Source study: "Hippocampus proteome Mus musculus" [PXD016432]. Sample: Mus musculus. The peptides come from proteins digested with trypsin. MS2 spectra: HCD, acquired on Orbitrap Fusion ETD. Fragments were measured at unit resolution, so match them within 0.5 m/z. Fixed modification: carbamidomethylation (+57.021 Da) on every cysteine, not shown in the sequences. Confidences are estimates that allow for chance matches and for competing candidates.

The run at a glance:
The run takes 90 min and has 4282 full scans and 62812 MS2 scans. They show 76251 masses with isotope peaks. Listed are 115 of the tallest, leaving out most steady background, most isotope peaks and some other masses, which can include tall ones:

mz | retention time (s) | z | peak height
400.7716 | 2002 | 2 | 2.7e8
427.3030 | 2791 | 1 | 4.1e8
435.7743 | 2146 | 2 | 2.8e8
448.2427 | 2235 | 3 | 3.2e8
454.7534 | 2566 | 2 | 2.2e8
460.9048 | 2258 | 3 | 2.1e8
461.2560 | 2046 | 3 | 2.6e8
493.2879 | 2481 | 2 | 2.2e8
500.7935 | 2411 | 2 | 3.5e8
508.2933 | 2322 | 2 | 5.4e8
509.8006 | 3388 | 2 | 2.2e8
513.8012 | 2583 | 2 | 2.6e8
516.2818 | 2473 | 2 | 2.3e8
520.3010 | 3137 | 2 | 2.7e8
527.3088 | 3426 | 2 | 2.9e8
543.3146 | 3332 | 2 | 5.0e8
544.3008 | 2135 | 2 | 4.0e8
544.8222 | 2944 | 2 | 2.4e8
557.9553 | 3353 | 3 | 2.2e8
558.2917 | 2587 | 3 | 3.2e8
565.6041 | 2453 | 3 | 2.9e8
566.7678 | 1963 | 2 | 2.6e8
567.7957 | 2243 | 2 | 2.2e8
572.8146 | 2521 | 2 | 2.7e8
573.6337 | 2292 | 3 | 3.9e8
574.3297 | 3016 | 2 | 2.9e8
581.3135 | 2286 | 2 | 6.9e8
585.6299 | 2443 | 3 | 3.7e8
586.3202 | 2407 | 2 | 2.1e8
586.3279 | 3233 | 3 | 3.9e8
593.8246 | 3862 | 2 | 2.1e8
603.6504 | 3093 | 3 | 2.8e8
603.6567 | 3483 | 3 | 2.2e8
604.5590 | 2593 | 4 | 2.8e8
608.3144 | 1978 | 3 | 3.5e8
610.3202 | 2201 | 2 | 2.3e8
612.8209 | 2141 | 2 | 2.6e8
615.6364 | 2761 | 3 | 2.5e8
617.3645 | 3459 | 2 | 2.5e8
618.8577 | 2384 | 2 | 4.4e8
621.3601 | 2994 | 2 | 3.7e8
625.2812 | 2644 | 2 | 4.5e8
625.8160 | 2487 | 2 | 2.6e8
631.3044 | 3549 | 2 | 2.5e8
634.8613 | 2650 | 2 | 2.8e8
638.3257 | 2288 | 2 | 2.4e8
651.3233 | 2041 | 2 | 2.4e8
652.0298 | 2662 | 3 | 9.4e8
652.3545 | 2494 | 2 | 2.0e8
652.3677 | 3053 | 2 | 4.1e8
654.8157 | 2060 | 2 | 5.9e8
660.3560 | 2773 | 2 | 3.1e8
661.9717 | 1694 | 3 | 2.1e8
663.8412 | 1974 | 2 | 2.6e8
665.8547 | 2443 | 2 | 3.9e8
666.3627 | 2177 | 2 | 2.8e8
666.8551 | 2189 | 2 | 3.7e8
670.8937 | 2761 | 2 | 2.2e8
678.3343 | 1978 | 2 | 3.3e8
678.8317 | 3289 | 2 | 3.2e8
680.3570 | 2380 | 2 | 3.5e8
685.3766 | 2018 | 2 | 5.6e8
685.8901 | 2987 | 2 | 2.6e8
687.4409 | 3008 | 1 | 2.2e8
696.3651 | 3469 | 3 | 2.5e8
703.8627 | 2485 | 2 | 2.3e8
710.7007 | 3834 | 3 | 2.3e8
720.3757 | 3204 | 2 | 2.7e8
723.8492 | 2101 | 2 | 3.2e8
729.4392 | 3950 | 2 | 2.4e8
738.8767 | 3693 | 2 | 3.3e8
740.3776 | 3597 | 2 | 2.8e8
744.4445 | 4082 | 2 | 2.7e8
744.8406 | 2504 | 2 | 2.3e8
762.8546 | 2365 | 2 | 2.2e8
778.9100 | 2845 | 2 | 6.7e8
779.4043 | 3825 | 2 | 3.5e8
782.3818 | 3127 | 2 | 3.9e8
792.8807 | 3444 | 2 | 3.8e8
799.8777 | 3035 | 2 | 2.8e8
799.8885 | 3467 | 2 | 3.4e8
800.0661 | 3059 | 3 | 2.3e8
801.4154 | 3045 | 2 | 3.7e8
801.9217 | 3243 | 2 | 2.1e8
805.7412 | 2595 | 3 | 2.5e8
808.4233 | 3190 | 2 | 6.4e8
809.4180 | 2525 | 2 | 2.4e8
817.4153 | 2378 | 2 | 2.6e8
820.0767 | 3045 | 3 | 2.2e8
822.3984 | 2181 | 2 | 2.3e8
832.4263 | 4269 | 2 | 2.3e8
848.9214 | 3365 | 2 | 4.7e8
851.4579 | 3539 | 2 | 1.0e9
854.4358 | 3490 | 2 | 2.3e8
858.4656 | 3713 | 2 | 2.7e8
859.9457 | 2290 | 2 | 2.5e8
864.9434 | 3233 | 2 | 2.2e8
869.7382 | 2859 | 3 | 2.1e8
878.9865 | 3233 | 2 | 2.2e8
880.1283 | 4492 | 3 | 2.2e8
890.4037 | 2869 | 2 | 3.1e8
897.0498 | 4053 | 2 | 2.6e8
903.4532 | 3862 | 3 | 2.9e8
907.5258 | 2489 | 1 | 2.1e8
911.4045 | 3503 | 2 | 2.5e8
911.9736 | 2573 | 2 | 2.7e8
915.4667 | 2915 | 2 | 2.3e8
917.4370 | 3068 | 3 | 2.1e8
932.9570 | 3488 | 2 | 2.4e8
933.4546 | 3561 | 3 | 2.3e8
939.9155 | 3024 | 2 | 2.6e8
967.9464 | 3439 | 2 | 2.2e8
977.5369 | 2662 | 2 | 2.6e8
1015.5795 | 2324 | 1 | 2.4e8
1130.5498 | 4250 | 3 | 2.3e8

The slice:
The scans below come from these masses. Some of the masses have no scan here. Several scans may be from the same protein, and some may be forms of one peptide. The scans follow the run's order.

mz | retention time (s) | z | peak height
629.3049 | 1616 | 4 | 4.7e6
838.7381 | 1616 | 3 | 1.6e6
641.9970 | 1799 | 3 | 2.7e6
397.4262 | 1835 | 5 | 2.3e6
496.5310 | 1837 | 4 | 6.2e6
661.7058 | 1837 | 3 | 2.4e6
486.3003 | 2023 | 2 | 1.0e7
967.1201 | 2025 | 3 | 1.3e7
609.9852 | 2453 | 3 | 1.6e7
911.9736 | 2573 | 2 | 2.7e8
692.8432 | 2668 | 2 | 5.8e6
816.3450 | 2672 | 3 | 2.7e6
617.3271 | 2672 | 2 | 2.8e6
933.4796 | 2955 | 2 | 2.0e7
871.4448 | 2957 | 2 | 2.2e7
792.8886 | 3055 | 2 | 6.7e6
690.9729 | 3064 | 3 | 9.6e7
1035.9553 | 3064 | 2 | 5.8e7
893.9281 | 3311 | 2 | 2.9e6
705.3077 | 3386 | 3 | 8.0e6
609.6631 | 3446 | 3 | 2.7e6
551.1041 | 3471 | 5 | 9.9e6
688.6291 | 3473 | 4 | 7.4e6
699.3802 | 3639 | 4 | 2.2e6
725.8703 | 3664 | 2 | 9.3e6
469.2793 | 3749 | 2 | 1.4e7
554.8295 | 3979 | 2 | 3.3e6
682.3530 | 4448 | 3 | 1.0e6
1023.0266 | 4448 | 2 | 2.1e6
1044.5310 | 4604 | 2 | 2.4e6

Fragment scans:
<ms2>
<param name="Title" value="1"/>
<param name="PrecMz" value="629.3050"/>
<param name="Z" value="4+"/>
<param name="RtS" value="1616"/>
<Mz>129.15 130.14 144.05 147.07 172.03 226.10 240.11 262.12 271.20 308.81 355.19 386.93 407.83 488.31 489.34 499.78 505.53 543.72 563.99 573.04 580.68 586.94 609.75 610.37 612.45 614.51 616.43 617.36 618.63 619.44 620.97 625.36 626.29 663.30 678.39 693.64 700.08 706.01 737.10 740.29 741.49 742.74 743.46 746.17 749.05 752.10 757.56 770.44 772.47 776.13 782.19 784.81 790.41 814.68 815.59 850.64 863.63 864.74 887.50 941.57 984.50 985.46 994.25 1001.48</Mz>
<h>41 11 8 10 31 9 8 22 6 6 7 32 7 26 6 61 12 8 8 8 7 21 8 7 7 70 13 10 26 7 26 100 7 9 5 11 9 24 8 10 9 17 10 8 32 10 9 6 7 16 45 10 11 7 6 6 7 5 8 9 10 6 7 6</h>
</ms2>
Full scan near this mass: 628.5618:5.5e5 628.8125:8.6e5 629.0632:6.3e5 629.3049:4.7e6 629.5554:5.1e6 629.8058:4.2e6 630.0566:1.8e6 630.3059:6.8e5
Likeliest peptide: (carb)-QVEKNDEDQKIEQDGVKPEDK (90%)
Protein: Neuromodulin (Gap43, P06837)
Annotated peaks: [(147.07, "y1"), (262.12, "y2"), (488.31, "y4"), (616.43, "y5"), (308.81, "y5 2+"), (772.47, "y7"), (386.93, "y7 2+"), (887.50, "y8"), (573.04, "y10 2+"), (693.64, "y12 2+"), (757.56, "y13 2+"), (505.53, "y13 3+"), (586.94, "y15 3+"), (994.25, "y17 2+"), (663.30, "y17 3+"), (706.01, "y18 3+"), (782.19, "y20 3+"), (172.03, "b1"), (271.20, "b2"), (1001.48, "b8"), (129.15, "y1-H2O"), (740.29, "b6-NH3"), (144.05, "a1"), (543.72, "y14 3+ or b13 3+"), (489.34, "y4 13C")]

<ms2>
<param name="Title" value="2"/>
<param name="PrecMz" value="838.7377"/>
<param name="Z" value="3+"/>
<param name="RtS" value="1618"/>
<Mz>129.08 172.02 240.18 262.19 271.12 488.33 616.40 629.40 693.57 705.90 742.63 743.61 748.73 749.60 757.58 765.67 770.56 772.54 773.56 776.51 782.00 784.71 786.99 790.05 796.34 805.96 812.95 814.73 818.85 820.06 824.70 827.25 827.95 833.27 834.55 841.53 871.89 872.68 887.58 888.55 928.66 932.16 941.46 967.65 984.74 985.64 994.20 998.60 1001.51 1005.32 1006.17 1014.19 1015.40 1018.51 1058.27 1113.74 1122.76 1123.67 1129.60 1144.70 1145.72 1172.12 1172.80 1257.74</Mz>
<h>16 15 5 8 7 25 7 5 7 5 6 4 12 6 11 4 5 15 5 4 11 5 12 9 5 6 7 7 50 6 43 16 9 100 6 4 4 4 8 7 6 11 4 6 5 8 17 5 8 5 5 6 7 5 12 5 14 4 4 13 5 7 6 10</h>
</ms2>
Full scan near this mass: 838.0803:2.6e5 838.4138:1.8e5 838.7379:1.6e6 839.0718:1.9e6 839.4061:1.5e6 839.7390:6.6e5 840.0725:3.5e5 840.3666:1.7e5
The same neutral mass as scan 1, in a different charge state and at about the same time. The peaks in common include scan 1's y2, y4, y5, y7, y8, y12 2+, y17 2+ and y20 3+.
Likeliest peptide: (carb)-QVEKNDEDQKIEQDGVKPEDK (90%)
Protein: Neuromodulin (Gap43, P06837)
Annotated peaks: [(262.19, "y2"), (488.33, "y4"), (616.40, "y5"), (772.54, "y7"), (887.58, "y8"), (1144.70, "y10"), (693.57, "y12 2+"), (994.20, "y17 2+"), (1058.27, "y18 2+"), (1122.76, "y19 2+"), (1172.12, "y20 2+"), (782.00, "y20 3+"), (271.12, "b2"), (1001.51, "b8"), (1129.60, "b9"), (1014.19, "b17 2+"), (998.60, "y9-NH3"), (748.73, "y13-H2O 2+ or y19 3+"), (757.58, "y13 2+ or b6"), (1257.74, "y11 or b10"), (773.56, "y7 13C"), (1145.72, "y10 13C")]

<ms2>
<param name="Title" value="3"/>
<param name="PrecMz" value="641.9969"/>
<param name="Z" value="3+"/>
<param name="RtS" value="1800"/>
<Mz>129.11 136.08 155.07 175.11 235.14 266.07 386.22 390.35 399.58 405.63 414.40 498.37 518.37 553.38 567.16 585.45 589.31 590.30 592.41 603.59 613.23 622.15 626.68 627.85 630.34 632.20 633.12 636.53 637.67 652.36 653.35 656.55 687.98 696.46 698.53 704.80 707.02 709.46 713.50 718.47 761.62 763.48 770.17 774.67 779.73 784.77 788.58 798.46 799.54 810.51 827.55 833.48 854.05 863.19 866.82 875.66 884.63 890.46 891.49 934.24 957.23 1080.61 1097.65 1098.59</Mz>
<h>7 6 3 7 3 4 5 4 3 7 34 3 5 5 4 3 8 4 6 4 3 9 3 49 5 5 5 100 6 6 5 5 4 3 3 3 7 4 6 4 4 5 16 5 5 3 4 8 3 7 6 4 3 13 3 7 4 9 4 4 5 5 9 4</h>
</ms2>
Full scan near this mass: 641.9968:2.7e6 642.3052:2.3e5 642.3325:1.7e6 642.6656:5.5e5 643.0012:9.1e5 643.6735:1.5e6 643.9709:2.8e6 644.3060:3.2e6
Likeliest peptide: (carb)-RADLNQGIGEPQSPSRR (85%)
Protein: EF-hand domain-containing protein D2 (Efhd2, Q9D8Y0)
Annotated peaks: [(175.11, "y1"), (414.40, "y7 2+"), (592.41, "y11 2+"), (656.55, "y12 2+"), (770.17, "y14 2+"), (863.19, "y16 2+"), (386.22, "b3"), (613.23, "b5"), (798.46, "b7"), (1097.65, "b10"), (875.66, "b16 2+"), (810.51, "y7-NH3"), (799.54, "b7 13C"), (1098.59, "b10 13C")]

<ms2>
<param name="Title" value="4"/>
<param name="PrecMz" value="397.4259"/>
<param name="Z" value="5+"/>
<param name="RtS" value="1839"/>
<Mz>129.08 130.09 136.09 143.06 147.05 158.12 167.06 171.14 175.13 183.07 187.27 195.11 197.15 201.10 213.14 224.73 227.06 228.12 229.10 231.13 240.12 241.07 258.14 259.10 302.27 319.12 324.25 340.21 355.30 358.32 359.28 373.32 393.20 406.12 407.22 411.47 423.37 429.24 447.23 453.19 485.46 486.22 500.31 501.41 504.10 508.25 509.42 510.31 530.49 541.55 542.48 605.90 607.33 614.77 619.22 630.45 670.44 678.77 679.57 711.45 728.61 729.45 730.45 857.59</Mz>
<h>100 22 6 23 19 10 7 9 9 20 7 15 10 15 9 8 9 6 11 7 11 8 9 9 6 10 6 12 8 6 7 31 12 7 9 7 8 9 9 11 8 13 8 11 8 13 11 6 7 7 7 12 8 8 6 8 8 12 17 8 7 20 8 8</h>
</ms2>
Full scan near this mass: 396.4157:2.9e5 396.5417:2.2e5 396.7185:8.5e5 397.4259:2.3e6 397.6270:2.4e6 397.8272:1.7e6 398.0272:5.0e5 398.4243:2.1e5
Likeliest peptide: VEEVAVKEEIKVEKPEK (99%)
Protein: Neurofilament medium polypeptide (Nefm, P08553)
Annotated peaks: [(147.05, "y1"), (373.32, "y3"), (187.27, "y3 2+"), (501.41, "y4"), (630.45, "y5"), (729.45, "y6"), (857.59, "y7"), (614.77, "y10 2+"), (678.77, "y11 2+"), (453.19, "y11 3+"), (728.61, "y12 2+"), (229.10, "b2"), (358.32, "b3"), (129.08, "y1-H2O"), (258.14, "y2-H2O"), (259.10, "y2-NH3"), (355.30, "y3-H2O"), (711.45, "y6-H2O"), (340.21, "b3-H2O"), (201.10, "a2"), (500.31, "a5"), (429.24, "y7 2+ or a4"), (486.22, "y8 2+ or y12 3+"), (730.45, "y6 13C")]

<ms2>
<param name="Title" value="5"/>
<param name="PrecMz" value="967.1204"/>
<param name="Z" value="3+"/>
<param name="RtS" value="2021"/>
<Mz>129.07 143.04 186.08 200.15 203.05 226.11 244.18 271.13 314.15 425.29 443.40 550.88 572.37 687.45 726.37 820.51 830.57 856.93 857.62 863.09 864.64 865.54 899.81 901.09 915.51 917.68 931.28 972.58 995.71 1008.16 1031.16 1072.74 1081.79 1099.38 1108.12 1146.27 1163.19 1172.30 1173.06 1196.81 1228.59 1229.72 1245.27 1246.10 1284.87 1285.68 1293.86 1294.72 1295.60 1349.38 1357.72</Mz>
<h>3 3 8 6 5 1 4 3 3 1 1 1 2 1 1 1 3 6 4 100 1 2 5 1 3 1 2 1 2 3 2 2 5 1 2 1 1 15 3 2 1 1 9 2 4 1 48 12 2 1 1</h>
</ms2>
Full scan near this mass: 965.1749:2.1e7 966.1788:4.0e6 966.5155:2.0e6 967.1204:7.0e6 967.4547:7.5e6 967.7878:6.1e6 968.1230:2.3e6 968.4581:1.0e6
Likeliest peptide: (carb)-AAQPPTETAESSQAEEEKDAVDEAKPK (75%)
Protein: Neuromodulin (Gap43, P06837), if the peptide is right
Annotated peaks: [(244.18, "y2"), (572.37, "y5"), (857.62, "y8"), (931.28, "y17 2+"), (1031.16, "y19 2+"), (1081.79, "y20 2+"), (1245.27, "y23 2+"), (830.57, "y23 3+"), (1293.86, "y24 2+"), (863.09, "y24 3+"), (186.08, "b2"), (314.15, "b3"), (129.07, "y1-H2O"), (1072.74, "y20-H2O 2+")]

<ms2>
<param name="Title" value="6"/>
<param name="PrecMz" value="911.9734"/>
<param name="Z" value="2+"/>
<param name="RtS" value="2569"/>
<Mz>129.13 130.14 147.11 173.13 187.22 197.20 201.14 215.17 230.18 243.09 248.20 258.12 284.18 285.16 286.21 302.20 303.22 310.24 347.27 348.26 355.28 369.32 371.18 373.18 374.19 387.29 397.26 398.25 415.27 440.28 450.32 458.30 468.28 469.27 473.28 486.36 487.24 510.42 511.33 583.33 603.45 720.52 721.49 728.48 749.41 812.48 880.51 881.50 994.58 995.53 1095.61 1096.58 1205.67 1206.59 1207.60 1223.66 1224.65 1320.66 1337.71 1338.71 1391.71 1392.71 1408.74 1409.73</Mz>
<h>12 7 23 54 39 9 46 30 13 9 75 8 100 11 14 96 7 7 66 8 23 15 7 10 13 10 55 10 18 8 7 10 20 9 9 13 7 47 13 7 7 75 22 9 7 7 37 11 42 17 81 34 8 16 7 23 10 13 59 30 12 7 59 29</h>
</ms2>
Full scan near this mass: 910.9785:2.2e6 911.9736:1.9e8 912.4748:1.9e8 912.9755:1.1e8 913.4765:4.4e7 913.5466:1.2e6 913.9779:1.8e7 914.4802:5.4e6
Likeliest peptide: SITIANQTNCPLYVTK (99%)
Protein: Dihydropyrimidinase-related protein 2 (Dpysl2, O08553)
Annotated peaks: [(147.11, "y1"), (248.20, "y2"), (347.27, "y3"), (510.42, "y4"), (720.52, "y6"), (880.51, "y7"), (994.58, "y8"), (1095.61, "y9"), (1223.66, "y10"), (1337.71, "y11"), (1408.74, "y12"), (201.14, "b2"), (302.20, "b3"), (415.27, "b4"), (486.36, "b5"), (728.48, "b7"), (129.13, "y1-H2O"), (230.18, "y2-H2O"), (1205.67, "y10-H2O"), (1206.59, "y10-NH3"), (603.45, "y10-H2O 2+"), (1320.66, "y11-NH3"), (1391.71, "y12-NH3"), (284.18, "b3-H2O"), (397.26, "b4-H2O"), (468.28, "b5-H2O"), (583.33, "b6-NH3"), (812.48, "b8-NH3"), (173.13, "a2"), (387.29, "a4"), (458.30, "a5"), (398.25, "b4-H2O 13C"), (511.33, "y4 13C"), (721.49, "y6 13C"), (881.50, "y7 13C"), (995.53, "y8 13C"), (1096.58, "y9 13C"), (1207.60, "y10-NH3 13C"), (1224.65, "y10 13C"), (1338.71, "y11 13C"), (1392.71, "y12-NH3 13C"), (1409.73, "y12 13C")]

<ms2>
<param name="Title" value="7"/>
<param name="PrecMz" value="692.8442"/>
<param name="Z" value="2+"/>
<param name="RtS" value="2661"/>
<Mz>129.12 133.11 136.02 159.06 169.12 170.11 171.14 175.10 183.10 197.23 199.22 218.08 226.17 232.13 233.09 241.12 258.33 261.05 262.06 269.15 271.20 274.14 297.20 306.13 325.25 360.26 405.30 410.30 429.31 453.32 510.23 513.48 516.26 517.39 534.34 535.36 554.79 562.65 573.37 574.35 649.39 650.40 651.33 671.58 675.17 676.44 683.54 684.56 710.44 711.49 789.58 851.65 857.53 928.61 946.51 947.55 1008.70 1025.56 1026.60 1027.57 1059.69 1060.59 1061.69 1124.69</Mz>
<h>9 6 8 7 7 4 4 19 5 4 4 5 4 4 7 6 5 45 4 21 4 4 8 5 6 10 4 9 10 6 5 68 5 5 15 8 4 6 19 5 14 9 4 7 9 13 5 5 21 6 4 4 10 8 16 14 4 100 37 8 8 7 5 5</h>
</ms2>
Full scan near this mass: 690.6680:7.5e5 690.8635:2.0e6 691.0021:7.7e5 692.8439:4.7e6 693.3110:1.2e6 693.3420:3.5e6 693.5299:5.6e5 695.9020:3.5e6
Likeliest peptide: (carb)-GCVPAFHGIVER (85%)
Protein: Inositol-trisphosphate 3-kinase A (Itpka, Q8R071)
Annotated peaks: [(175.10, "y1"), (516.26, "y4"), (573.37, "y5"), (710.44, "y6"), (857.53, "y7"), (928.61, "y8"), (1025.56, "y9"), (513.48, "y9 2+"), (1124.69, "y10"), (261.05, "b2"), (360.26, "b3"), (675.17, "b6"), (510.23, "b5-H2O"), (233.09, "a2"), (429.31, "y7 2+ or a4"), (574.35, "y5 13C"), (711.49, "y6 13C"), (1026.60, "y9 13C")]

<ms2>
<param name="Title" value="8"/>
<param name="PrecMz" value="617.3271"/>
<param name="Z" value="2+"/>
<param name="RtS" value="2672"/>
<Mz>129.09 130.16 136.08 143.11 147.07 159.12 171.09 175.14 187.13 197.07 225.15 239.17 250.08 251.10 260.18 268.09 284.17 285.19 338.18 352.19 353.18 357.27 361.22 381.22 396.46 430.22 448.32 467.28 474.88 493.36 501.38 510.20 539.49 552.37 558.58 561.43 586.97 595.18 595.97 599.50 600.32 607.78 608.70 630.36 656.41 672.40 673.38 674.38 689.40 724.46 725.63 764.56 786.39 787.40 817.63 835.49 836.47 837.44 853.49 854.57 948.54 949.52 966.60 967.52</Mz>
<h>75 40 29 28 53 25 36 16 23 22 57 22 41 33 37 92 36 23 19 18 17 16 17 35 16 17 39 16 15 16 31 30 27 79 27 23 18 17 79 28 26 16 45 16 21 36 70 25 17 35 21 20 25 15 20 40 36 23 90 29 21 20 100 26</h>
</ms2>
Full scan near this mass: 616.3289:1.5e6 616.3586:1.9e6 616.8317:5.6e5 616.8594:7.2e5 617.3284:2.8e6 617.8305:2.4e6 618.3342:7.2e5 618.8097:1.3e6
Likeliest peptide: (carb)-SHLEYLSTLK (90%)
Protein: Amino acid transporter heavy chain SLC3A2 (Slc3a2, P10852)
Annotated peaks: [(147.07, "y1"), (260.18, "y2"), (361.22, "y3"), (448.32, "y4"), (561.43, "y5"), (724.46, "y6"), (853.49, "y7"), (966.60, "y8"), (552.37, "y9 2+"), (268.09, "b2"), (381.22, "b3"), (510.20, "b4"), (673.38, "b5"), (786.39, "b6"), (129.09, "y1-H2O"), (948.54, "y8-H2O"), (250.08, "b2-H2O"), (608.70, "parent-H2O 2+"), (136.08, "immonium Y"), (674.38, "b5 13C"), (725.63, "y6 13C"), (787.40, "b6 13C"), (854.57, "y7 13C"), (967.52, "y8 13C")]

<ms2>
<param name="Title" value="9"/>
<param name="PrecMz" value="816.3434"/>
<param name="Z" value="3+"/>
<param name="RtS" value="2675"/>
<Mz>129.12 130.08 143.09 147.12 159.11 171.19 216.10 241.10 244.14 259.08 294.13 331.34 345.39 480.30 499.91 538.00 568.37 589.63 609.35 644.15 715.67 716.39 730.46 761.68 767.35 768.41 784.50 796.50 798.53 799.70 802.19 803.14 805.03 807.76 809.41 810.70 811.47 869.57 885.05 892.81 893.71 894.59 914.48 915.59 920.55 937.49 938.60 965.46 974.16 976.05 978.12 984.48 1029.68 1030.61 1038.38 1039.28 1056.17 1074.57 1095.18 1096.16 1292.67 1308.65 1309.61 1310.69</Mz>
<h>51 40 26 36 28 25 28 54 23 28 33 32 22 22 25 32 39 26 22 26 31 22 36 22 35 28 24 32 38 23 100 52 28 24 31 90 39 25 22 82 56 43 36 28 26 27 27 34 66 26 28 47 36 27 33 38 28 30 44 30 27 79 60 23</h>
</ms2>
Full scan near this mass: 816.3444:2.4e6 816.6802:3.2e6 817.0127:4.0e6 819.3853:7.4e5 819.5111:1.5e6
Likeliest peptide: (carb)-SQLECHSDQNMHQAEEWFK (75%)
Protein: Neurofilament medium polypeptide (Nefm, P08553), if the peptide is right
Annotated peaks: [(147.12, "y1"), (294.13, "y2"), (480.30, "y3"), (609.35, "y4"), (809.41, "y6"), (937.49, "y7"), (1074.57, "y8"), (538.00, "y8 2+"), (974.16, "y15 2+"), (1038.38, "y16 2+"), (1095.18, "y17 2+"), (730.46, "y17 3+"), (259.08, "b2"), (984.48, "b16 2+"), (129.12, "y1-H2O"), (810.70, "parent-H2O 3+"), (159.11, "immonium W")]

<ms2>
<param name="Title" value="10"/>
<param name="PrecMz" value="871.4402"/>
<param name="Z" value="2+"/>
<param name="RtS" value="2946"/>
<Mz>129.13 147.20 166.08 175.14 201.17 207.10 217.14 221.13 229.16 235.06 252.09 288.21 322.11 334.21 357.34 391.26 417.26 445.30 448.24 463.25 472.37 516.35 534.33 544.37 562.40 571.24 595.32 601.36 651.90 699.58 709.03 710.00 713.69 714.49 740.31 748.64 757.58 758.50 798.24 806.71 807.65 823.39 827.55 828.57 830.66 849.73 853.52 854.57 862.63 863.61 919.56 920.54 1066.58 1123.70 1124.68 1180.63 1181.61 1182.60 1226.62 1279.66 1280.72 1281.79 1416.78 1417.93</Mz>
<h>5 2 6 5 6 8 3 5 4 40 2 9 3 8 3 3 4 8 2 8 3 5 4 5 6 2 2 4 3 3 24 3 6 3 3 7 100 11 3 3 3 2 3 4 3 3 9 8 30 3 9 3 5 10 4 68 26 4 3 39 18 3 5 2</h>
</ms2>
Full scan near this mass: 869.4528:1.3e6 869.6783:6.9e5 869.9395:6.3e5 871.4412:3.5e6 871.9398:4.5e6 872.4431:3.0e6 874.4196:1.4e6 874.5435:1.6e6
Likeliest peptide: EVPHVGGFGCTLAELR (99%)
Protein: Calcium-transporting ATPase (Atp2b3, Q0VF55)
Annotated peaks: [(175.14, "y1"), (288.21, "y2"), (417.26, "y3"), (919.56, "y8"), (1066.58, "y9"), (1123.70, "y10"), (1180.63, "y11"), (1279.66, "y12"), (1416.78, "y13"), (709.03, "y13 2+"), (757.58, "y14 2+"), (229.16, "b2"), (463.25, "b4"), (823.39, "b8"), (445.30, "b4-H2O"), (544.37, "b5-H2O"), (201.17, "a2"), (534.33, "a5"), (1226.62, "a12"), (862.63, "parent-H2O 2+"), (920.54, "y8 13C"), (1124.68, "y10 13C"), (1181.61, "y11 13C"), (1280.72, "y12 13C"), (1417.93, "y13 13C")]

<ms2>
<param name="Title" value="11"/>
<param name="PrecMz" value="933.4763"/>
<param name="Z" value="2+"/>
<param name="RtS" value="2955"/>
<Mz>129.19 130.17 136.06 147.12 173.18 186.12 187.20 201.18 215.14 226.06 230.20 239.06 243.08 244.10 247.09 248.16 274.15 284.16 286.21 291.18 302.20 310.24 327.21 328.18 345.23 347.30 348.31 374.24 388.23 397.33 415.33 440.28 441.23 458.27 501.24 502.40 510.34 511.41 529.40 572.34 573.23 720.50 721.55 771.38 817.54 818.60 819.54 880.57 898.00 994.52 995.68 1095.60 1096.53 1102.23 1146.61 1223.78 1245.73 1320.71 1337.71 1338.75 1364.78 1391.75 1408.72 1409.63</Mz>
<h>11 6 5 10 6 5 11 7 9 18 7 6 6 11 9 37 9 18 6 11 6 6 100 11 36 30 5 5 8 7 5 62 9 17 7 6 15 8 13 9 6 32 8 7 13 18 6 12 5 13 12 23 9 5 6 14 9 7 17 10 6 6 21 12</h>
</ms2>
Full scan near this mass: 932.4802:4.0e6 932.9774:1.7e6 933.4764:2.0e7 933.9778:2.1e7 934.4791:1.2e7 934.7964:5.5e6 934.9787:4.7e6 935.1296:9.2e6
Relative to scan 6, this peptide measures about 43.01 Da heavier. Shared peaks include that scan's y4, y6, y7, y8, y9, y10, y11 and y12. Shifted by that mass: scan 6's b2 to 244.10, b3 to 345.23, b4 to 458.27, b5 to 529.40, b7 to 771.38.
Likeliest peptide: (carb)-SITIANQTNCPLYVTK (85%)
Protein: Dihydropyrimidinase-related protein 2 (Dpysl2, O08553)
Annotated peaks: [(147.12, "y1"), (248.16, "y2"), (347.30, "y3"), (510.34, "y4"), (720.50, "y6"), (880.57, "y7"), (994.52, "y8"), (1095.60, "y9"), (1223.78, "y10"), (1337.71, "y11"), (1408.72, "y12"), (244.10, "b2"), (345.23, "b3"), (458.27, "b4"), (529.40, "b5"), (771.38, "b7"), (1146.61, "b10"), (129.19, "y1-H2O"), (230.20, "y2-H2O"), (1320.71, "y11-NH3"), (1391.75, "y12-NH3"), (226.06, "b2-H2O"), (327.21, "b3-H2O"), (440.28, "b4-H2O"), (501.24, "a5"), (136.06, "immonium Y"), (441.23, "b4-H2O 13C"), (721.55, "y6 13C"), (1096.53, "y9 13C"), (1338.75, "y11 13C"), (1409.63, "y12 13C")]

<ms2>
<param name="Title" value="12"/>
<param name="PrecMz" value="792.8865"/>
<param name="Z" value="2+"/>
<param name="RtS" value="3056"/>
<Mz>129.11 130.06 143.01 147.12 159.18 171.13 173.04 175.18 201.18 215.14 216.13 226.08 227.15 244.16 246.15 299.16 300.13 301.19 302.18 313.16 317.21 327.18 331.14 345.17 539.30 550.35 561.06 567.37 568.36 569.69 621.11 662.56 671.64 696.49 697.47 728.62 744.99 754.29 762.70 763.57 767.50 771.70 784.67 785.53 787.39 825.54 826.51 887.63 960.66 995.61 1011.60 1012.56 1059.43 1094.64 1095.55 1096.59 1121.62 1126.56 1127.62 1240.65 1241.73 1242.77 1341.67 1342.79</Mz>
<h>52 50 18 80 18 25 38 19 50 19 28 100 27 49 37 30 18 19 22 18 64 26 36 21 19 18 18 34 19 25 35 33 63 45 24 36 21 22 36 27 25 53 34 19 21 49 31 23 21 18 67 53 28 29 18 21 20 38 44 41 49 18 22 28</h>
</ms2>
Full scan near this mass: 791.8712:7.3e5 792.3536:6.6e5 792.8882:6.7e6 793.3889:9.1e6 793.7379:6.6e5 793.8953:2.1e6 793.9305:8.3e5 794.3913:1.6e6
Likeliest peptide: (carb)-SLTNDWEEHLAVK (85%)
Protein: Heat shock protein HSP 90-alpha (Hsp90aa1, P07901)
Annotated peaks: [(147.12, "y1"), (246.15, "y2"), (567.37, "y5"), (696.49, "y6"), (825.54, "y7"), (1011.60, "y8"), (1126.56, "y9"), (1240.65, "y10"), (621.11, "y10 2+"), (1341.67, "y11"), (671.64, "y11 2+"), (244.16, "b2"), (345.17, "b3"), (129.11, "y1-H2O"), (299.16, "y3-H2O"), (550.35, "y5-NH3"), (226.08, "b2-H2O"), (327.18, "b3-H2O"), (216.13, "a2"), (317.21, "y3 or a3"), (159.18, "immonium W"), (697.47, "y6 13C"), (826.51, "y7 13C"), (1012.56, "y8 13C")]

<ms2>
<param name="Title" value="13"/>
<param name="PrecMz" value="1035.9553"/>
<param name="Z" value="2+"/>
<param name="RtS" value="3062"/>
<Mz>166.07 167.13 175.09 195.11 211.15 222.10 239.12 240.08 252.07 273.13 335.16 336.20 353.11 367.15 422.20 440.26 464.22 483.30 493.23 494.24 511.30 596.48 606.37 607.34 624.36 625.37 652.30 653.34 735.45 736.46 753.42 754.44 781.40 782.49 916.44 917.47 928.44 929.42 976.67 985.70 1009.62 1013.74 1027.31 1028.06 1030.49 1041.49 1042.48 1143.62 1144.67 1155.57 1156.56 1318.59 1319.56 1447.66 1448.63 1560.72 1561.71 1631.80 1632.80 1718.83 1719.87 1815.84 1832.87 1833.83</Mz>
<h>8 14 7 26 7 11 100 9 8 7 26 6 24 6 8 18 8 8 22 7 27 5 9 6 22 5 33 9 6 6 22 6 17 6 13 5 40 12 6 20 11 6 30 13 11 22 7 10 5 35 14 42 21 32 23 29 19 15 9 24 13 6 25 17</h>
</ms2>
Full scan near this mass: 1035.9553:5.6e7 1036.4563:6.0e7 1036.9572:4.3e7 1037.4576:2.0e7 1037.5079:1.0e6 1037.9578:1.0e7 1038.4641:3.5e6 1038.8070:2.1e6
Likeliest peptide: THNSALEYNIFEGMECR (99%)
Protein: Dihydropyrimidinase-related protein 2 (Dpysl2, O08553)
Annotated peaks: [(175.09, "y1"), (464.22, "y3"), (652.30, "y5"), (781.40, "y6"), (928.44, "y7"), (1041.49, "y8"), (1155.57, "y9"), (1318.59, "y10"), (1447.66, "y11"), (1560.72, "y12"), (1631.80, "y13"), (1718.83, "y14"), (1832.87, "y15"), (985.70, "y16 2+"), (239.12, "b2"), (353.11, "b3"), (440.26, "b4"), (511.30, "b5"), (624.36, "b6"), (753.42, "b7"), (916.44, "b8"), (1030.49, "b9"), (1143.62, "b10"), (1815.84, "y15-NH3"), (976.67, "y16-H2O 2+"), (222.10, "b2-NH3"), (422.20, "b4-H2O"), (493.23, "b5-H2O"), (606.37, "b6-H2O"), (735.45, "b7-H2O"), (736.46, "b7-NH3"), (211.15, "a2"), (483.30, "a5"), (596.48, "a6"), (335.16, "y2 or b3-H2O"), (1027.31, "parent-H2O 2+"), (625.37, "b6 13C"), (653.34, "y5 13C"), (754.44, "b7 13C"), (782.49, "y6 13C"), (917.47, "b8 13C"), (929.42, "y7 13C"), (1042.48, "y8 13C"), (1144.67, "b10 13C"), (1156.56, "y9 13C"), (1319.56, "y10 13C"), (1448.63, "y11 13C"), (1561.71, "y12 13C"), (1632.80, "y13 13C"), (1719.87, "y14 13C"), (1833.83, "y15 13C")]

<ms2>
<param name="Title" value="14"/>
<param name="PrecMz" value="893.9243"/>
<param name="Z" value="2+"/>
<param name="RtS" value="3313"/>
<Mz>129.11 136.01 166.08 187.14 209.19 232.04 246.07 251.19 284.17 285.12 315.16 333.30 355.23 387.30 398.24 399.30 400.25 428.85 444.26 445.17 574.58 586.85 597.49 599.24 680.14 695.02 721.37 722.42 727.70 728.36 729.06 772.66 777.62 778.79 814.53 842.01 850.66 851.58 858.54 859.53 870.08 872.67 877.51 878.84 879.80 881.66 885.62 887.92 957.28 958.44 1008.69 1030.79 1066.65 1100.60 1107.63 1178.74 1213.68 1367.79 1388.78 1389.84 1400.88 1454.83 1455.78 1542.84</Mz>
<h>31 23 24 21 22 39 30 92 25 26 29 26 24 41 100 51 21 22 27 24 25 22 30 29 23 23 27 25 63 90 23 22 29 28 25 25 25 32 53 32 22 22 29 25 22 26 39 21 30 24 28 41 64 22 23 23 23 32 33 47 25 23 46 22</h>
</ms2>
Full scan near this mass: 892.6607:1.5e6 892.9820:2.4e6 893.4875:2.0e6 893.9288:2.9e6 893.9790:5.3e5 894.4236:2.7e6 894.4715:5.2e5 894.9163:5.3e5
Likeliest peptide: (carb)-GMTPGEAEIHFLENAK (30%)
Protein: Band 4.1-like protein 1 (Epb41l1, Q9Z2H5), if the peptide is right
Annotated peaks: [(574.58, "y5"), (721.37, "y6"), (858.54, "y7"), (1100.60, "y9"), (1454.83, "y13"), (232.04, "b2"), (333.30, "b3"), (1066.65, "b10"), (1213.68, "b11"), (1455.78, "b13"), (129.11, "y1-H2O"), (444.26, "y4-NH3"), (315.16, "b3-H2O or y3-NH3"), (728.36, "y13 2+ or b13 2+"), (859.53, "y7 13C")]

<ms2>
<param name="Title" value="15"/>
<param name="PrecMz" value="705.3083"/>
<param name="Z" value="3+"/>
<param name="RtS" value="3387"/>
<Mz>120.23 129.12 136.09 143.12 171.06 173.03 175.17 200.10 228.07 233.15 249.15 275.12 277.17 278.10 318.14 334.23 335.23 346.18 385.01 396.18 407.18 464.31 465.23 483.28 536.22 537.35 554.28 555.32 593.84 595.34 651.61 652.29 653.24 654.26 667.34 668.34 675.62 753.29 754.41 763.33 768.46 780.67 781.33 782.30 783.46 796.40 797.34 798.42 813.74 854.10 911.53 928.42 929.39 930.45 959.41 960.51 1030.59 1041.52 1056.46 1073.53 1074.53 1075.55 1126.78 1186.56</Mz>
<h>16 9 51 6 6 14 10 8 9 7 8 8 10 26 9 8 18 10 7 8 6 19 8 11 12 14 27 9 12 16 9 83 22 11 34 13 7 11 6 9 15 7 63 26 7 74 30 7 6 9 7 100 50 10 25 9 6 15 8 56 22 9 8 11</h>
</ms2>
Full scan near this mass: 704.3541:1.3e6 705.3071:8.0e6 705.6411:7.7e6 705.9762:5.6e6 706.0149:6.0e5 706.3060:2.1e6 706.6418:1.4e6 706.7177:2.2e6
Against scan 13, this peptide measures about 43.01 Da heavier. The peaks in common include that scan's y1, y3, y5, y6, y7 and y8. Moved by the same mass: that scan's b3 to 396.18, b4 to 483.28, b5 to 554.28, b7 to 796.40, b8 to 959.41.
Likeliest peptide: (carb)-THNSALEYNIFEGMECR (70%)
Protein: Dihydropyrimidinase-related protein 2 (Dpysl2, O08553), if the peptide is right
Annotated peaks: [(175.17, "y1"), (335.23, "y2"), (464.31, "y3"), (595.34, "y4"), (652.29, "y5"), (781.33, "y6"), (928.42, "y7"), (1041.52, "y8"), (396.18, "b3"), (483.28, "b4"), (554.28, "b5"), (334.23, "b6 2+"), (796.40, "b7"), (959.41, "b8"), (1073.53, "b9"), (537.35, "b9 2+"), (1186.56, "b10"), (593.84, "b10 2+"), (318.14, "y2-NH3"), (763.33, "y6-H2O"), (911.53, "y7-NH3"), (536.22, "b5-H2O"), (1056.46, "b9-NH3"), (667.34, "b6 or b11 2+"), (120.23, "immonium F"), (136.09, "immonium Y"), (555.32, "b5 13C"), (653.24, "y5 13C"), (782.30, "y6 13C"), (797.34, "b7 13C"), (929.39, "y7 13C"), (960.51, "b8 13C"), (1074.53, "b9 13C")]

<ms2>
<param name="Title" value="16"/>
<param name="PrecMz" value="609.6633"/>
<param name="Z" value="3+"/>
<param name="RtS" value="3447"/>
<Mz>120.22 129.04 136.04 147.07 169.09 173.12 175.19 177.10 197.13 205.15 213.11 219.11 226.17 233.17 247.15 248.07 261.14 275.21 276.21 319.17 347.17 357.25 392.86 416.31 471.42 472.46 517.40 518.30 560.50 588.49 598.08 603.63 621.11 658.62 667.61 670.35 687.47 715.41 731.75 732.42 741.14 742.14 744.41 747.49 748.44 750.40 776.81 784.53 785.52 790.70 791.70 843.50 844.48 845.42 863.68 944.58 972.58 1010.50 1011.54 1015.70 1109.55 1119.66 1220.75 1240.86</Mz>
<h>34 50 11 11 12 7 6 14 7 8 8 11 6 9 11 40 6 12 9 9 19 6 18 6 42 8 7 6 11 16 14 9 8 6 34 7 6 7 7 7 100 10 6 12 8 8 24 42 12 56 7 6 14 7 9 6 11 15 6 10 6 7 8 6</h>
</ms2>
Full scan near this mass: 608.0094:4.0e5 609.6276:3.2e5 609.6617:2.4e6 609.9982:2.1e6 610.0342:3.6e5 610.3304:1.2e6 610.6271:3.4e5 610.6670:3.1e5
Likeliest peptide: (carb)-GFVFITFKEEDPVKK (80%)
Protein: Heterogeneous nuclear ribonucleoprotein A/B (Hnrnpab, Q99020), if the peptide is right
Annotated peaks: [(147.07, "y1"), (275.21, "y2"), (471.42, "y4"), (715.41, "y6"), (844.48, "y7"), (972.58, "y8"), (1119.66, "y9"), (560.50, "y9 2+"), (1220.75, "y10"), (667.61, "y11 2+"), (741.14, "y12 2+"), (790.70, "y13 2+"), (248.07, "b2"), (347.17, "b3"), (776.81, "b13 2+"), (129.04, "y1-H2O"), (357.25, "y3-NH3"), (319.17, "a3"), (603.63, "parent-H2O 3+"), (120.22, "immonium F"), (472.46, "y4 13C"), (845.42, "y7 13C")]

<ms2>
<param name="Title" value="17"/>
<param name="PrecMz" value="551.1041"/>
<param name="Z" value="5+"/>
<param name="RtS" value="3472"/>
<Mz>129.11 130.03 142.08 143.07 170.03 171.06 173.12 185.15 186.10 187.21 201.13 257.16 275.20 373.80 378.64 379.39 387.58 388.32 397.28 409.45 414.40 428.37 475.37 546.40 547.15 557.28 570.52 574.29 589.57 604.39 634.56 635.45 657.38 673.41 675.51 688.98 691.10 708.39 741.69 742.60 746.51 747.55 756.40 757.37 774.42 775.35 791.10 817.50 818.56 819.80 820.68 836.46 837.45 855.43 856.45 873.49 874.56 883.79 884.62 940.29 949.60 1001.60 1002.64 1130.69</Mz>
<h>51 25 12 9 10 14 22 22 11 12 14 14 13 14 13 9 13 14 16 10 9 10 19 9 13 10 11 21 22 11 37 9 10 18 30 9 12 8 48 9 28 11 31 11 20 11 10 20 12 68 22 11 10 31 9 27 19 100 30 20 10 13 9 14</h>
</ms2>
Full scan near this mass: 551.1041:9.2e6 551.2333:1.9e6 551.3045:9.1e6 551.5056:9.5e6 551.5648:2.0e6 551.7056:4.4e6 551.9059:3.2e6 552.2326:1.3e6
Likeliest peptide: SKDDQVTVIGAGVTLHEALAAAESLKK (99%)
Protein: Transketolase (Tkt, P40142)
Annotated peaks: [(275.20, "y2"), (388.32, "y3"), (475.37, "y4"), (604.39, "y5"), (675.51, "y6"), (746.51, "y7"), (373.80, "y7 2+"), (817.50, "y8"), (409.45, "y8 2+"), (1001.60, "y10"), (1130.69, "y11"), (634.56, "y12 2+"), (691.10, "y13 2+"), (741.69, "y14 2+"), (791.10, "y15 2+"), (819.80, "y16 2+"), (883.79, "y18 2+"), (940.29, "y19 2+"), (574.29, "b5"), (673.41, "b6"), (774.42, "b7"), (873.49, "b8"), (129.11, "y1-H2O"), (557.28, "b5-NH3"), (756.40, "b7-H2O"), (855.43, "y17 2+ or b8-H2O"), (747.55, "y7 13C"), (775.35, "b7 13C"), (818.56, "y8 13C"), (874.56, "b8 13C"), (1002.64, "y10 13C")]

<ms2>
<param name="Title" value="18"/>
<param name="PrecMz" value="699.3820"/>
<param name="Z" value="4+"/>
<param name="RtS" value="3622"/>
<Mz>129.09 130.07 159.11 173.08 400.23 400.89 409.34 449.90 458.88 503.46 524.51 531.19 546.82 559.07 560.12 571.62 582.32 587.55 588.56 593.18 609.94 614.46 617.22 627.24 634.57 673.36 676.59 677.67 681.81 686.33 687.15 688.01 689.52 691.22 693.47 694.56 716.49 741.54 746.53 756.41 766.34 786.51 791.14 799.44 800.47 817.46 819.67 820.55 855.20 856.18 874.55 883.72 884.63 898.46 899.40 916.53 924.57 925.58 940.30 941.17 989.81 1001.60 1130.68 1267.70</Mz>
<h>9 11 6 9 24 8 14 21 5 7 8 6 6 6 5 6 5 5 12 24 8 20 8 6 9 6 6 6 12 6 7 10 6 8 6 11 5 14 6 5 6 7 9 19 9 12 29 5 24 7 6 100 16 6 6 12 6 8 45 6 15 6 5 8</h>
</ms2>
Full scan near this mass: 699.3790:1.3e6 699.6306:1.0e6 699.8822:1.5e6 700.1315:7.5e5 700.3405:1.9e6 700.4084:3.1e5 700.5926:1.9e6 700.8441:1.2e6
Likeliest peptide: (carb)-SKDDQVTVIGAGVTLHEALAAAESLKK (35%); or SK(carb)DDQVTVIGAGVTLHEALAAAESLKK (5%)
Protein: Transketolase (Tkt, P40142), if the peptide is right
Annotated peaks for the leading candidate: [(746.53, "y7"), (1130.68, "y11"), (1267.70, "y12"), (634.57, "y12 2+"), (691.22, "y13 2+"), (741.54, "y14 2+"), (791.14, "y15 2+"), (819.67, "y16 2+"), (546.82, "y16 3+"), (855.20, "y17 2+"), (883.72, "y18 2+"), (940.30, "y19 2+"), (627.24, "y19 3+"), (617.22, "b5"), (716.49, "b6"), (916.53, "b8"), (458.88, "b8 2+"), (129.09, "y1-H2O"), (898.46, "b8-H2O"), (899.40, "b8-NH3"), (130.07, "b2 2+ or y1-NH3"), (409.34, "b7 2+ or y8 2+"), (799.44, "b7-H2O or y8-H2O"), (817.46, "y8 or b7"), (989.81, "y20 2+ or b19 2+")]

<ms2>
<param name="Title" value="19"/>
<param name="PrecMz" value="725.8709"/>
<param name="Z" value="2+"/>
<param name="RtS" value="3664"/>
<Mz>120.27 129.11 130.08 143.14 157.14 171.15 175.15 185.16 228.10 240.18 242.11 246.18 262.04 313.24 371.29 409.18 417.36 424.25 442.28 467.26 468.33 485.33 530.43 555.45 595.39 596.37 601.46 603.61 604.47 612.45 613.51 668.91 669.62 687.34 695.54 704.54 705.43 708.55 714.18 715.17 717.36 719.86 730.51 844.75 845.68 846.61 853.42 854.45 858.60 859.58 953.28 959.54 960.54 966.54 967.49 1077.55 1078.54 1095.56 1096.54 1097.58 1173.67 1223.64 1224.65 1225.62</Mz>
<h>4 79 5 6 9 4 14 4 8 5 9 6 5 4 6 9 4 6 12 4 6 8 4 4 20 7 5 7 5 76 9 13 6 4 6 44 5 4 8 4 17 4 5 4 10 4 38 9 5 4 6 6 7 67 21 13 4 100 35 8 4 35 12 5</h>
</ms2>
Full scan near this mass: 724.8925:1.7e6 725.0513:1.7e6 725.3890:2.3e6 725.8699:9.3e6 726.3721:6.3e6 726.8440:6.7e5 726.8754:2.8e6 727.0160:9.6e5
Likeliest peptide: (carb)-AIKELEEWYAR (55%)
Protein: Clathrin light chain A (Clta, O08585), if the peptide is right
Annotated peaks: [(175.15, "y1"), (246.18, "y2"), (409.18, "y3"), (595.39, "y4"), (853.42, "y6"), (966.54, "y7"), (1095.56, "y8"), (1223.64, "y9"), (612.45, "y9 2+"), (668.91, "y10 2+"), (485.33, "b4"), (157.14, "y1-H2O"), (1077.55, "y8-H2O"), (467.26, "b4-H2O"), (468.33, "b4-NH3"), (596.37, "y4 13C"), (854.45, "y6 13C"), (967.49, "y7 13C"), (1096.54, "y8 13C"), (1224.65, "y9 13C")]

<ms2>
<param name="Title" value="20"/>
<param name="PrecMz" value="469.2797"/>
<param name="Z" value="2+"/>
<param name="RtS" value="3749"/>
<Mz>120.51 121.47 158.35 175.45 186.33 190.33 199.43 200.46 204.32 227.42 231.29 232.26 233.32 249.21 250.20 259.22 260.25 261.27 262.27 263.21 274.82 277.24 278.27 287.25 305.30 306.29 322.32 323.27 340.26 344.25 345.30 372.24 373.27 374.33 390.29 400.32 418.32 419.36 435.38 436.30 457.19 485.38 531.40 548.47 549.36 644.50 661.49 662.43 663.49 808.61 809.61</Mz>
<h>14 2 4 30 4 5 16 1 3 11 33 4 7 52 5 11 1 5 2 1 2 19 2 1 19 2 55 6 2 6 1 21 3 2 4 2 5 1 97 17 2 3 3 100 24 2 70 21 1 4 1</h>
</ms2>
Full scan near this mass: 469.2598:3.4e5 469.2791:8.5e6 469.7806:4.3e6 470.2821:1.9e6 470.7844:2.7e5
Likeliest peptide: EFLLIFR (99%)
Protein: EF-hand domain-containing protein D2 (Efhd2, Q9D8Y0)
Annotated peaks: [(322.32, "y2"), (435.38, "y3"), (548.47, "y4"), (661.49, "y5"), (808.61, "y6"), (277.24, "b2"), (390.29, "b3"), (305.30, "y2-NH3"), (418.32, "y3-NH3"), (531.40, "y4-NH3"), (259.22, "b2-H2O"), (372.24, "b3-H2O"), (485.38, "b4-H2O"), (249.21, "a2"), (419.36, "y3-NH3 13C"), (436.30, "y3 13C"), (549.36, "y4 13C"), (662.43, "y5 13C"), (809.61, "y6 13C")]

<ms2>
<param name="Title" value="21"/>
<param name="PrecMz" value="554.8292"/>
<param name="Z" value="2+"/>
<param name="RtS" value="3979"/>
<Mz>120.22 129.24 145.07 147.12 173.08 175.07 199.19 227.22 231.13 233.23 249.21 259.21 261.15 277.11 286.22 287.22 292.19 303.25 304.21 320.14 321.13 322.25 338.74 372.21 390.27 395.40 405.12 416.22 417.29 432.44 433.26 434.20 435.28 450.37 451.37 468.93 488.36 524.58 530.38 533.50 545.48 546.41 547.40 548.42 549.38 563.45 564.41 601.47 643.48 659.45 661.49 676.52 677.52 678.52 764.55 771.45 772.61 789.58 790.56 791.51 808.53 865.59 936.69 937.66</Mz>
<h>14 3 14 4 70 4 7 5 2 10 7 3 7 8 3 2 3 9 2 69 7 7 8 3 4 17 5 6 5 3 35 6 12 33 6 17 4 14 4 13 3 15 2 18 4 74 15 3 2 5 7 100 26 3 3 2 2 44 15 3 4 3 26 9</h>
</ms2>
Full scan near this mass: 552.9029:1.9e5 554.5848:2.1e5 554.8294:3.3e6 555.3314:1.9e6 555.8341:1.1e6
Likeliest peptide: (carb)-EFLLIFRK (90%)
Protein: EF-hand domain-containing protein D2 (Efhd2, Q9D8Y0)
Annotated peaks: [(147.12, "y1"), (303.25, "y2"), (450.37, "y3"), (563.45, "y4"), (676.52, "y5"), (338.74, "y5 2+"), (789.58, "y6"), (395.40, "y6 2+"), (936.69, "y7"), (468.93, "y7 2+"), (173.08, "b1"), (320.14, "b2"), (433.26, "b3"), (129.24, "y1-H2O"), (286.22, "y2-NH3"), (145.07, "a1"), (292.19, "a2"), (120.22, "immonium F"), (434.20, "b3 13C"), (451.37, "y3 13C"), (564.41, "y4 13C"), (677.52, "y5 13C"), (790.56, "y6 13C"), (937.66, "y7 13C")]

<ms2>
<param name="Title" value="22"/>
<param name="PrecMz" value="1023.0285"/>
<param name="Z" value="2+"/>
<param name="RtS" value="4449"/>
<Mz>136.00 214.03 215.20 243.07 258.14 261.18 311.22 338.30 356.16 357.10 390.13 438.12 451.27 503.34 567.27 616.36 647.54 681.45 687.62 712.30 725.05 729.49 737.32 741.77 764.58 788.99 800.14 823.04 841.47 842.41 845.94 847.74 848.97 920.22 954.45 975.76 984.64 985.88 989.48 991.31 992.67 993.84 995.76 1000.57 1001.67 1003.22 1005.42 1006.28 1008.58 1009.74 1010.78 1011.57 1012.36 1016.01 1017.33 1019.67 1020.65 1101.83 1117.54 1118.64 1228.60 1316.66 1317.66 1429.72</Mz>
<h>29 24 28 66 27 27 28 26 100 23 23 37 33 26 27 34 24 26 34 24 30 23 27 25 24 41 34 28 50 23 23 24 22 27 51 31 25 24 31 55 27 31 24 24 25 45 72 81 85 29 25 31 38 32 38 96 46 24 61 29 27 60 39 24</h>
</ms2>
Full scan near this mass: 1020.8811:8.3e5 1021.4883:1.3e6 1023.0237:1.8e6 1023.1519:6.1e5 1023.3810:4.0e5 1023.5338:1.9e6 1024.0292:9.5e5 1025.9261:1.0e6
Likeliest peptide: ELLIFLAQYLCNEYQK (99%)
Protein: Carboxypeptidase E (Cpe, Q00493)
Annotated peaks: [(438.12, "y3"), (567.27, "y4"), (681.45, "y5"), (841.47, "y6"), (954.45, "y7"), (1117.54, "y8"), (1316.66, "y10"), (1429.72, "y11"), (788.99, "y12 2+"), (243.07, "b2"), (356.16, "b3"), (616.36, "b5"), (729.49, "b6"), (258.14, "y2-NH3"), (1228.60, "y9-NH3"), (338.30, "b3-H2O"), (451.27, "b4-H2O"), (215.20, "a2"), (136.00, "immonium Y"), (357.10, "b3 13C"), (842.41, "y6 13C"), (1118.64, "y8 13C"), (1317.66, "y10 13C")]

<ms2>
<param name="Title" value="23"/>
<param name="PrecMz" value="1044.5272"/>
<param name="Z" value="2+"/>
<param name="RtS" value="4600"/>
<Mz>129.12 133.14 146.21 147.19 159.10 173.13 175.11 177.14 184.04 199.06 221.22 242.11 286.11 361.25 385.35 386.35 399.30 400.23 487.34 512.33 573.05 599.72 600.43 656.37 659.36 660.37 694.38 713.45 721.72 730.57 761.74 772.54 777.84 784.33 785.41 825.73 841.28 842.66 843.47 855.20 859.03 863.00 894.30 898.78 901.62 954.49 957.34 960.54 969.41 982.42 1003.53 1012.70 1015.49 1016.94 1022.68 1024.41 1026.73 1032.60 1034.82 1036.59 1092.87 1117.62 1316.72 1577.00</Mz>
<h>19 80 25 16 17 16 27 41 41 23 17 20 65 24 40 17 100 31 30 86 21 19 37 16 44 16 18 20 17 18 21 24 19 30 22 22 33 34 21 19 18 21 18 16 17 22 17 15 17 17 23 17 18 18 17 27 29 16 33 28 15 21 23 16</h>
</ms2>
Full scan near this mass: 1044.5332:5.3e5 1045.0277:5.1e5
Relative to scan 22, the neutral mass is about 43.00 Da heavier. Shared peaks include that scan's y6, y7 and y10. Shifted by that mass: scan 22's b2 to 286.11, b3 to 399.30, b5 to 659.36, b6 to 772.54.
Likeliest peptide: (carb)-ELLIFLAQYLCNEYQK (90%)
Protein: Carboxypeptidase E (Cpe, Q00493)
Annotated peaks: [(841.28, "y6"), (954.49, "y7"), (1316.72, "y10"), (1577.00, "y12"), (173.13, "b1"), (286.11, "b2"), (399.30, "b3"), (512.33, "b4"), (659.36, "b5"), (772.54, "b6"), (129.12, "y1-H2O"), (1117.62, "y8 or b9-NH3"), (400.23, "b3 13C"), (660.37, "b5 13C")]

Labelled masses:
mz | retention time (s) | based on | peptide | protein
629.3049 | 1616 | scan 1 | (carb)-QVEKNDEDQKIEQDGVKPEDK | Gap43
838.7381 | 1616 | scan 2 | (carb)-QVEKNDEDQKIEQDGVKPEDK | Gap43
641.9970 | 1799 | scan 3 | (carb)-RADLNQGIGEPQSPSRR | Efhd2
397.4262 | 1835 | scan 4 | VEEVAVKEEIKVEKPEK | Nefm
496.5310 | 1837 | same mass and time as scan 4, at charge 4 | VEEVAVKEEIKVEKPEK | Nefm
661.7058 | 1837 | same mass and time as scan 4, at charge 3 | VEEVAVKEEIKVEKPEK | Nefm
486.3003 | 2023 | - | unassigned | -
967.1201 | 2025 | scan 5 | (carb)-AAQPPTETAESSQAEEEKDAVDEAKPK (uncertain) | Gap43, if the peptide is right
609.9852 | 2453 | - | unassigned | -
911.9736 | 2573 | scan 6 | SITIANQTNCPLYVTK | Dpysl2
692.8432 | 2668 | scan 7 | (carb)-GCVPAFHGIVER | Itpka
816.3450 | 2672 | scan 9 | (carb)-SQLECHSDQNMHQAEEWFK (uncertain) | Nefm, if the peptide is right
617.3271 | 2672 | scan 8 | (carb)-SHLEYLSTLK | Slc3a2
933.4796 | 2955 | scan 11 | (carb)-SITIANQTNCPLYVTK | Dpysl2
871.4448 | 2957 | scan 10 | EVPHVGGFGCTLAELR | Atp2b3
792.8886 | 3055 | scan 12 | (carb)-SLTNDWEEHLAVK | Hsp90aa1
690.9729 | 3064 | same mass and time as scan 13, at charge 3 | THNSALEYNIFEGMECR | Dpysl2
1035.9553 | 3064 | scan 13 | THNSALEYNIFEGMECR | Dpysl2
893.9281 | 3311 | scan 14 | (carb)-GMTPGEAEIHFLENAK (only a guess) | Epb41l1, if the peptide is right
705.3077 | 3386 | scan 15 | (carb)-THNSALEYNIFEGMECR (uncertain) | Dpysl2, if the peptide is right
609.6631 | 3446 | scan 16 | (carb)-GFVFITFKEEDPVKK (uncertain) | Hnrnpab, if the peptide is right
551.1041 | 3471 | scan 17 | SKDDQVTVIGAGVTLHEALAAAESLKK | Tkt
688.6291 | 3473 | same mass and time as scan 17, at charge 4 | SKDDQVTVIGAGVTLHEALAAAESLKK | Tkt
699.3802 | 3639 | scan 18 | (carb)-SKDDQVTVIGAGVTLHEALAAAESLKK (only a guess) | Tkt, if the peptide is right
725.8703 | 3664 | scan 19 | (carb)-AIKELEEWYAR (uncertain) | Clta, if the peptide is right
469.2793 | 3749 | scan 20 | EFLLIFR | Efhd2
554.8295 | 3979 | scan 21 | (carb)-EFLLIFRK | Efhd2
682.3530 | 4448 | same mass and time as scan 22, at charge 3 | ELLIFLAQYLCNEYQK | Cpe
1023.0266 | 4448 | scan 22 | ELLIFLAQYLCNEYQK | Cpe
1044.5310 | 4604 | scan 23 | (carb)-ELLIFLAQYLCNEYQK | Cpe

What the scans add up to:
- Scans 3, 20 and 21: 3 peptides of EF-hand domain-containing protein D2 (Efhd2, Q9D8Y0). These scans cover residues 62-78 and 152-159 of its 240 residues.
- Scans 6, 11 and 13: 2 peptides of Dihydropyrimidinase-related protein 2 (Dpysl2, O08553). These scans cover residues 239-254 and 424-440 of its 572 residues. Scan 15 may belong here too.